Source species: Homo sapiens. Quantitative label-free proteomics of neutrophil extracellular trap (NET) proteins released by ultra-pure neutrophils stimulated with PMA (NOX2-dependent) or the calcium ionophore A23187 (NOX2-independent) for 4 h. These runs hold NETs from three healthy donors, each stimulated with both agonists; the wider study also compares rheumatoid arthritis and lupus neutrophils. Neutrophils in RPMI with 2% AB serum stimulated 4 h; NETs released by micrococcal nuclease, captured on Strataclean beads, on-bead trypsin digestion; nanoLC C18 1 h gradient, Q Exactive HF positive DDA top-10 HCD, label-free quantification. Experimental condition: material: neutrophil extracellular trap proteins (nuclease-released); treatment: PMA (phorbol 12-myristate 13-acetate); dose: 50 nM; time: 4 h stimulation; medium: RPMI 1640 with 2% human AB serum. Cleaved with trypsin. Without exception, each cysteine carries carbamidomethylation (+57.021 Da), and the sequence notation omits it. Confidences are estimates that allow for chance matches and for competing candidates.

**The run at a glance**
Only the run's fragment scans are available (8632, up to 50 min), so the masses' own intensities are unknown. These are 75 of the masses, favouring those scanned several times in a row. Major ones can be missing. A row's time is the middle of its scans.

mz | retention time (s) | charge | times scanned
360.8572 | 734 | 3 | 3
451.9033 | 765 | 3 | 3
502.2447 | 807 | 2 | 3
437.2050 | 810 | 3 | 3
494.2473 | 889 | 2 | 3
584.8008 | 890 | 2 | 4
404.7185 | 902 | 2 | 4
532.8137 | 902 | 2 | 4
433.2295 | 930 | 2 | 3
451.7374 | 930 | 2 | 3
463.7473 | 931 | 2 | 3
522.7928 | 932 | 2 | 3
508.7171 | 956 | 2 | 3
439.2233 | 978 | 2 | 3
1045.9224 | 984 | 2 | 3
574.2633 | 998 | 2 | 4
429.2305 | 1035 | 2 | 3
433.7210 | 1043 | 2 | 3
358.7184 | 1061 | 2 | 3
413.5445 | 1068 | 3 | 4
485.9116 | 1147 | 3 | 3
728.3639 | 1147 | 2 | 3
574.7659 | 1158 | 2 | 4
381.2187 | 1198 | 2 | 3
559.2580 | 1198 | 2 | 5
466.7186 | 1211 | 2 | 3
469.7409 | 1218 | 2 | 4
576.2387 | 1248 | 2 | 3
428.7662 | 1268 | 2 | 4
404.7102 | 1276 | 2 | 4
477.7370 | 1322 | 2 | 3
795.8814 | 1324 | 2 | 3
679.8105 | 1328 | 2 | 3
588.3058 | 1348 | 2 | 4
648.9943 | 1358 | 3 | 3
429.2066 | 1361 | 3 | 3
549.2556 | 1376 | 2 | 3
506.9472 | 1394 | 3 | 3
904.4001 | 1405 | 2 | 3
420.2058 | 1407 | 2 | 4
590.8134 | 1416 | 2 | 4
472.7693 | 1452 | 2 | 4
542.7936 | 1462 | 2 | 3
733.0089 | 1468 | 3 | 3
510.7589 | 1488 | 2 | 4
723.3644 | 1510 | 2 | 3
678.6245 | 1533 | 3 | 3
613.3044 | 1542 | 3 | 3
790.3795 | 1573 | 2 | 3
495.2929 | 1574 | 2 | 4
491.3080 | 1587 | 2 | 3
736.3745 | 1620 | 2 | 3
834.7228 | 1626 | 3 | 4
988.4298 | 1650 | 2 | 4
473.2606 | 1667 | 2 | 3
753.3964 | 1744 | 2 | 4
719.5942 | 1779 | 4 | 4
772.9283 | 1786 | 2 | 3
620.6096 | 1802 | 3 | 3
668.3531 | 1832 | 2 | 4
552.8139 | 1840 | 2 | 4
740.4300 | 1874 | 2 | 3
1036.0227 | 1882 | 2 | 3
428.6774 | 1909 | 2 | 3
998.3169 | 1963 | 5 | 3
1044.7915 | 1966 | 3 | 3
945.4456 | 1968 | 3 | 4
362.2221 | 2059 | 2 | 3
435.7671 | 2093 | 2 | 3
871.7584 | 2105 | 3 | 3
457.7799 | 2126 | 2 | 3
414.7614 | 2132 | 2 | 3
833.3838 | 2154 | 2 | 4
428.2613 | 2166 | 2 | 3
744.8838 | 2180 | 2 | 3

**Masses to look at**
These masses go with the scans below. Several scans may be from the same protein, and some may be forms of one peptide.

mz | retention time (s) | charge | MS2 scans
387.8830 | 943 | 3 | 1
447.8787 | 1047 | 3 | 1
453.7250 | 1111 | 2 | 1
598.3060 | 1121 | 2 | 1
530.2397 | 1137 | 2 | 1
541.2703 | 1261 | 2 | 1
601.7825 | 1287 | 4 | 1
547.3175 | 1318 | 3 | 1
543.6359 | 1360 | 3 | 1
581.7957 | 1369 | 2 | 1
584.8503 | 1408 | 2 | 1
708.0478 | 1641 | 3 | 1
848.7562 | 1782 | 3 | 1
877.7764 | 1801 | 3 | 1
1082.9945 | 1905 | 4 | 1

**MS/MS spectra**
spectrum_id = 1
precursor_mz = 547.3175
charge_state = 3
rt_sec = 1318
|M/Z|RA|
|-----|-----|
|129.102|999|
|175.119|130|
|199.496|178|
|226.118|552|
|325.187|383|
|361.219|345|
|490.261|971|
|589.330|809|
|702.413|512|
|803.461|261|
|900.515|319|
Possible sequences:
* KVPQVSTPTLVEVSR, secure
Source protein: Albumin (ALB, P02768)
Peak assignments:
175.12,y1
226.12,internal PQ
325.19,internal VPQ
361.22,y3
490.26,y4
589.33,y5
702.41,y6
803.46,y7
900.52,y8

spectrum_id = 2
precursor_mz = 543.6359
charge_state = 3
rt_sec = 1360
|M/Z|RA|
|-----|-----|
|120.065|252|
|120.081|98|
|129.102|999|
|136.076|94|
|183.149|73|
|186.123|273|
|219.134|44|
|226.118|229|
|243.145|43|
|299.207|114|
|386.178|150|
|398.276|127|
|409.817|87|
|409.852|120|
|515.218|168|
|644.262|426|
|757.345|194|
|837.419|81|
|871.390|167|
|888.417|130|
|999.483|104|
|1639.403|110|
Possible sequences:
* KKIHPLQVM[Oxidation]SEFR, uncertain
Source protein: Catenin alpha-3 (CTNNA3, Q9UI47), if the peptide is right
Peak assignments:
120.08,F immonium
129.10,b2 2+
226.12,y3 2+

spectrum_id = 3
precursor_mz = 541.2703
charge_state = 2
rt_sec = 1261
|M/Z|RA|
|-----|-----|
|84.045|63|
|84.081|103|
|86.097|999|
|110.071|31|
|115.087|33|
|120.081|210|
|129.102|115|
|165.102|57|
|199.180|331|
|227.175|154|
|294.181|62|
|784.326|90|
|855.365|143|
Possible sequences:
* LLAAGSCDFK, probable
Source protein: Actin-related protein 2/3 complex subunit 1B (ARPC1B, O15143) (or a close relative)
Peak assignments:
84.08,K-NH3 immonium
86.10,L/I immonium
120.08,F immonium
129.10,y1-H2O
199.18,a2
227.18,b2
294.18,y2
784.33,y7
855.37,y8

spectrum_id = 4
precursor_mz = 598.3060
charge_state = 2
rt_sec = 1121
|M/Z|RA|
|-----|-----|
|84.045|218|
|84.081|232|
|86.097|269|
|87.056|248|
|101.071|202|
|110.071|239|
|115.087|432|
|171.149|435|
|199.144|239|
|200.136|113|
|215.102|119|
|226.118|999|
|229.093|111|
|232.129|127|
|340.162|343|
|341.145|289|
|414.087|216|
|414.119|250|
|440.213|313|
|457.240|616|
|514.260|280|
Possible sequences:
* VVNNSPQPQNV, probable
Source protein: Inter-alpha-trypsin inhibitor heavy chain H2 (ITIH2, P19823)
Peak assignments:
84.05,Q-NH3 immonium
87.06,N immonium
101.07,Q immonium
171.15,a2
199.14,b2
215.10,y2-NH3
232.13,y2
340.16,internal PQN
440.21,y4-NH3
457.24,y4
514.26,b5

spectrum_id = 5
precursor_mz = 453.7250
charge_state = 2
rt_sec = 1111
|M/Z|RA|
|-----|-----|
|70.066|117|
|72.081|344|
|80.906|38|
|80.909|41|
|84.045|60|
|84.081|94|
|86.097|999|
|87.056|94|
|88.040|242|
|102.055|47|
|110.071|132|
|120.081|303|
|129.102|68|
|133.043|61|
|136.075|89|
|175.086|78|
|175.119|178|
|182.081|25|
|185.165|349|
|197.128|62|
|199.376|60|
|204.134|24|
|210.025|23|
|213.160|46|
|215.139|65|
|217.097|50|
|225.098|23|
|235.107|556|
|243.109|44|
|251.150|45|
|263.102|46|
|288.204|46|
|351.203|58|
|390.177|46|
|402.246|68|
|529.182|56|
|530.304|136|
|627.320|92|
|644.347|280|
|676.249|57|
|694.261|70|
Possible sequences:
* DFNQNIR, secure
Source protein: Inter-alpha-trypsin inhibitor heavy chain H2 (ITIH2, P19823)
Peak assignments:
84.05,Q-NH3 immonium
86.10,L/I immonium
87.06,N immonium
88.04,a1
120.08,F immonium
175.12,y1
235.11,a2
243.11,internal NQ
263.10,b2
288.20,y2
390.18,internal FNQ
402.25,y3
530.30,y4
627.32,y5-NH3
644.35,y5

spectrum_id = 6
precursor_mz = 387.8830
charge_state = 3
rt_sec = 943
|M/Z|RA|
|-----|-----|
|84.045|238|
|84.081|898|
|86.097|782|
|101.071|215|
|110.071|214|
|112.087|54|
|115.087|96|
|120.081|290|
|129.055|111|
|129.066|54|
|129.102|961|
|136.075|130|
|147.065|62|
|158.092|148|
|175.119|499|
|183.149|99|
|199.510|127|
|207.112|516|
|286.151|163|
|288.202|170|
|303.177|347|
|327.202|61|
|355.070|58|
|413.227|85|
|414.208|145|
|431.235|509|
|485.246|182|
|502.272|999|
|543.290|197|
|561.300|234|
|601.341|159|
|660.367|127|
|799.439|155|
Possible sequences:
* SFKPTVAQQR, secure
Source protein: Inter-alpha-trypsin inhibitor heavy chain H2 (ITIH2, P19823)
Peak assignments:
84.05,Q-NH3 immonium
84.08,K-NH3 immonium
101.07,Q immonium
112.09,R-NH3 immonium
120.08,F immonium
158.09,y1-NH3
175.12,y1
207.11,a2
286.15,y2-NH3
303.18,y2
327.20,internal KPT
413.23,y3-H2O
414.21,y3-NH3
431.24,y3
485.25,y4-NH3
502.27,y4
543.29,b5-H2O
561.30,b5
601.34,y5
660.37,b6
799.44,y7

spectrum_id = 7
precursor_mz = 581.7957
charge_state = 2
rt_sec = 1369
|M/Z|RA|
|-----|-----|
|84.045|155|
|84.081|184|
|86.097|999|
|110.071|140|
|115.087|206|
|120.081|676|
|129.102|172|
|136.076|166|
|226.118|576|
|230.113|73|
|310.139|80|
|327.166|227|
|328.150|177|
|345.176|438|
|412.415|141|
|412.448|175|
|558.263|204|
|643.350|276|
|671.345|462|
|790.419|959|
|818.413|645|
Possible sequences:
* RDTANLFPQT, probable
Source protein: Ceruloplasmin (CP, P00450)
Peak assignments:
84.05,Q-NH3 immonium
86.10,L/I immonium
120.08,F immonium
226.12,internal PQ
230.11,y2-H2O
327.17,y3-H2O
328.15,y3-NH3
345.18,y3
558.26,b5
643.35,a6
671.35,b6
790.42,a7
818.41,b7

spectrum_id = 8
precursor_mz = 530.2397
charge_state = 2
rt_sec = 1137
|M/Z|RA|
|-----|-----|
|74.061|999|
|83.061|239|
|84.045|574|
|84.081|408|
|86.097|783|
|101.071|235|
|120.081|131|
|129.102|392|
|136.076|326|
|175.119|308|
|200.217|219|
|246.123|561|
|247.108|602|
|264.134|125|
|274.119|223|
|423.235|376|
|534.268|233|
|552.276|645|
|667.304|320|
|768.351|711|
Possible sequences:
* QYTDETFR, secure
Source protein: Ceruloplasmin (CP, P00450)
Peak assignments:
74.06,T immonium
84.05,E-H2O immonium
101.07,a1
120.08,F immonium
136.08,Y immonium
175.12,y1
264.13,a2
274.12,b2-H2O
423.24,y3
534.27,y4-H2O
552.28,y4
667.30,y5
768.35,y6

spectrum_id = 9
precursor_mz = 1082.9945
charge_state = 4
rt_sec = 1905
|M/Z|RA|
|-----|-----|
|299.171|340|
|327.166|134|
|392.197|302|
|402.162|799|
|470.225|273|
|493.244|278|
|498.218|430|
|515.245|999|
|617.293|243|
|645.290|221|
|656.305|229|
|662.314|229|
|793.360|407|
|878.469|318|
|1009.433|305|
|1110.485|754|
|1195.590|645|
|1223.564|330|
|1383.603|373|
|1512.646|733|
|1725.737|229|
Possible sequences:
* DTANLFPQTSLTLHMWPDTEGTFNVECLTTDHYTGGMK, probable
Source protein: Ceruloplasmin (CP, P00450)
Peak assignments:
299.17,internal ANL
327.17,internal PQT
392.20,y4
402.16,b4
493.24,y5
498.22,b5-NH3
515.25,b5
645.29,b6-NH3
656.31,y6
662.31,b6
793.36,y7
1009.43,y9
1110.49,y10
1223.56,y11
1383.60,y12
1512.65,y13

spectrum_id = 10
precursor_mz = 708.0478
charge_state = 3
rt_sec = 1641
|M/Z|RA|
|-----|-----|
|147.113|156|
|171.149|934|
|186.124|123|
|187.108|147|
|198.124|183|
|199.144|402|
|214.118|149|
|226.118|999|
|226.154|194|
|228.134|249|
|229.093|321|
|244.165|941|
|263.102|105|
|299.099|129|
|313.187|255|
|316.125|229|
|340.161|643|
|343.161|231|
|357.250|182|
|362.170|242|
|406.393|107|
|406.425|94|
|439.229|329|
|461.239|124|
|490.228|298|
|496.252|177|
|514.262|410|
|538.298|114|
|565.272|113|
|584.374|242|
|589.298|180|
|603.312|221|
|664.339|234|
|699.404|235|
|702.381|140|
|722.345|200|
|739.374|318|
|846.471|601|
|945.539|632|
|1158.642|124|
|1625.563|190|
Relative to scan 4, the neutral mass is about 926.52 Da heavier. Shared peaks include scan 4's b2 and b5. Shifted by that mass: scan 4's y2 to 1158.64 (y10 here).
Possible sequences:
* VVNNSPQPQNVVFDVQIPK, secure
Source protein: Inter-alpha-trypsin inhibitor heavy chain H2 (ITIH2, P19823)
Peak assignments:
147.11,y1
171.15,a2
186.12,internal VN-CO
198.12,internal PQ-CO
199.14,b2
214.12,internal VN
226.12,internal PQ
226.15,y2-H2O
228.13,internal VQ
229.09,internal NN
244.17,y2
263.10,internal FD
313.19,b3
316.13,internal NNS
340.16,internal PQN
343.16,internal DVQ
357.25,y3
362.17,internal VFD
439.23,internal PQNV
461.24,internal VVFD
490.23,internal FDVQ
496.25,b5-H2O
514.26,b5
538.30,internal PQNVV
565.27,internal PQPQN
584.37,y5
664.34,internal PQPQNV
699.40,y6
722.35,b7-NH3
739.37,b7
846.47,y7
945.54,y8
1158.64,y10

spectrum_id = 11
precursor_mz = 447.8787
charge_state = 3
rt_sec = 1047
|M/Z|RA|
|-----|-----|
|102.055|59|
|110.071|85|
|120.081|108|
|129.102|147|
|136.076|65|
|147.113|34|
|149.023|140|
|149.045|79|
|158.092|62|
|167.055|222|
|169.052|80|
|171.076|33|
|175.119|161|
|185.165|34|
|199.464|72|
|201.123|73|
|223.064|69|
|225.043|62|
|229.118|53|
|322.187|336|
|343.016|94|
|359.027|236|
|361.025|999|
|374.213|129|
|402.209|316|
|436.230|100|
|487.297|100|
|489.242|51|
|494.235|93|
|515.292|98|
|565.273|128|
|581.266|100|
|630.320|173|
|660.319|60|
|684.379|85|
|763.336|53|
Possible sequences:
* RSSALDM[Oxidation]ENFR, secure
Source protein: Inter-alpha-trypsin inhibitor heavy chain H2 (ITIH2, P19823)
Peak assignments:
102.06,E immonium
120.08,F immonium
158.09,y1-NH3
175.12,y1
322.19,y2
374.21,a4
402.21,b4
436.23,y3
487.30,a5
515.29,b5
565.27,y4
630.32,b6
763.34,y6-CH4SO

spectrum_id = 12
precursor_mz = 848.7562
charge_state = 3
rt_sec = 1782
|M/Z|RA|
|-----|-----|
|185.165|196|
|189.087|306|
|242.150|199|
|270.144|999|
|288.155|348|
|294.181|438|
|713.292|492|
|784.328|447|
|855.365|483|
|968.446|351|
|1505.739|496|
Relative to scan 3, the neutral mass is about 1462.72 Da heavier. The peaks in common include scan 3's y2, y7 and y8.
Possible sequences:
* STVLSLDWHPNNVLLAAGSCDFK, probable
Source protein: Actin-related protein 2/3 complex subunit 1B (ARPC1B, O15143) (or a close relative)
Peak assignments:
189.09,b2
270.14,b3-H2O
288.16,b3
294.18,y2
713.29,y6
784.33,y7
855.37,y8
968.45,y9
1505.74,y14

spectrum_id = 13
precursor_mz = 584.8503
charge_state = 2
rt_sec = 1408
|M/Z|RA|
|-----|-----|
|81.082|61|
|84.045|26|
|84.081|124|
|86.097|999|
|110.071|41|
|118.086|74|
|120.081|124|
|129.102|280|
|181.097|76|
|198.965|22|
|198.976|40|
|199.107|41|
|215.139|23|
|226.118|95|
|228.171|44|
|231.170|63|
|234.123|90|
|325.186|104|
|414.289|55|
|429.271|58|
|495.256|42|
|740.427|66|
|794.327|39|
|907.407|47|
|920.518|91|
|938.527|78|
Relative to scan 1, the neutral mass is about 471.24 Da lighter. Shifted by that mass: scan 1's y5 to 118.09 (y1 here), y6 to 231.17 (y2 here), y8 to 429.27 (y4 here).
Possible sequences:
* KVPQVSTPTLV, favoured
Source protein: Albumin (ALB, P02768), if the peptide is right
Peak assignments:
84.05,Q-NH3 immonium
84.08,K-NH3 immonium
86.10,L/I immonium
118.09,y1
181.10,internal TP-H2O
199.11,internal TP
215.14,internal TL
226.12,internal PQ
228.17,b2
231.17,y2
325.19,internal VPQ
429.27,y4
740.43,b7
920.52,b9-H2O
938.53,b9

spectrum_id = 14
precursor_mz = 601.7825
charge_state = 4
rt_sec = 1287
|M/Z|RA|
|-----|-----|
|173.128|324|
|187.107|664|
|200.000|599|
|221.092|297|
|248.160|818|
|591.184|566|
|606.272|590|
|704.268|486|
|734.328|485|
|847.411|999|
Possible sequences:
* TDHIHAGMETTYTVLQNEDTK, uncertain
Source protein: Ceruloplasmin (CP, P00450), if the peptide is right
Peak assignments:
248.16,y2
606.27,y5
734.33,y6
847.41,y7

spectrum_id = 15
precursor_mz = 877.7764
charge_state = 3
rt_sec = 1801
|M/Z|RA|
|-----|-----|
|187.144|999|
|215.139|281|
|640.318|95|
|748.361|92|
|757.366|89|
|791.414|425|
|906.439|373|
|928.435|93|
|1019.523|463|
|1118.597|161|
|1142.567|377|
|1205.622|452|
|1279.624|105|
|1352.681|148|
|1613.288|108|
Possible sequences:
* TILDDLRAEDHFSVIDFNQNIR, probable
Source protein: Inter-alpha-trypsin inhibitor heavy chain H2 (ITIH2, P19823)
Peak assignments:
187.14,a2
215.14,b2
640.32,b11 2+
748.36,b13-H2O 2+
757.37,b13 2+
791.41,y6
906.44,y7
1019.52,y8
1118.60,y9
1142.57,b10
1205.62,y10
1279.62,b11
1352.68,y11

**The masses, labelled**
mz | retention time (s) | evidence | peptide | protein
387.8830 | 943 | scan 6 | SFKPTVAQQR | ITIH2
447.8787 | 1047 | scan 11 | RSSALDM[Oxidation]ENFR | ITIH2
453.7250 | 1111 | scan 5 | DFNQNIR | ITIH2
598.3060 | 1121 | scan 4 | VVNNSPQPQNV | ITIH2
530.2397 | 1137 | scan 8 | QYTDETFR | CP
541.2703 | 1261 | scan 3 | LLAAGSCDFK | ARPC1B (or a close relative)
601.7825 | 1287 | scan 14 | TDHIHAGMETTYTVLQNEDTK (uncertain) | CP, if the peptide is right
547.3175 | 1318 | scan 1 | KVPQVSTPTLVEVSR | ALB
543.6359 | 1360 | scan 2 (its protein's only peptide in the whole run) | KKIHPLQVM[Oxidation]SEFR (uncertain) | CTNNA3, if the peptide is right (rests on one peptide)
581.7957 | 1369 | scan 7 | RDTANLFPQT | CP
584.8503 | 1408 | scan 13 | KVPQVSTPTLV (uncertain) | ALB, if the peptide is right
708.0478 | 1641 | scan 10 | VVNNSPQPQNVVFDVQIPK | ITIH2
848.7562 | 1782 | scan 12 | STVLSLDWHPNNVLLAAGSCDFK | ARPC1B (or a close relative)
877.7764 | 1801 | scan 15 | TILDDLRAEDHFSVIDFNQNIR | ITIH2
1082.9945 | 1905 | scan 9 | DTANLFPQTSLTLHMWPDTEGTFNVECLTTDHYTGGMK | CP

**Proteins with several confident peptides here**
- Scans 3 and 12: 2 peptides of Actin-related protein 2/3 complex subunit 1B (ARPC1B, O15143). These scans cover residues 143-165 of its 372 residues. Each could also come from a close relative.
- Scans 4, 5, 6, 10, 11 and 15: 6 peptides of Inter-alpha-trypsin inhibitor heavy chain H2 (ITIH2, P19823). These scans cover residues 94-112, 156-166, 250-259 and 335-356 of its 946 residues.
- Scans 7, 8 and 9: 3 peptides of Ceruloplasmin (CP, P00450). These scans cover residues 74-81 and 672-710 of its 1065 residues. Scan 14 may belong here too.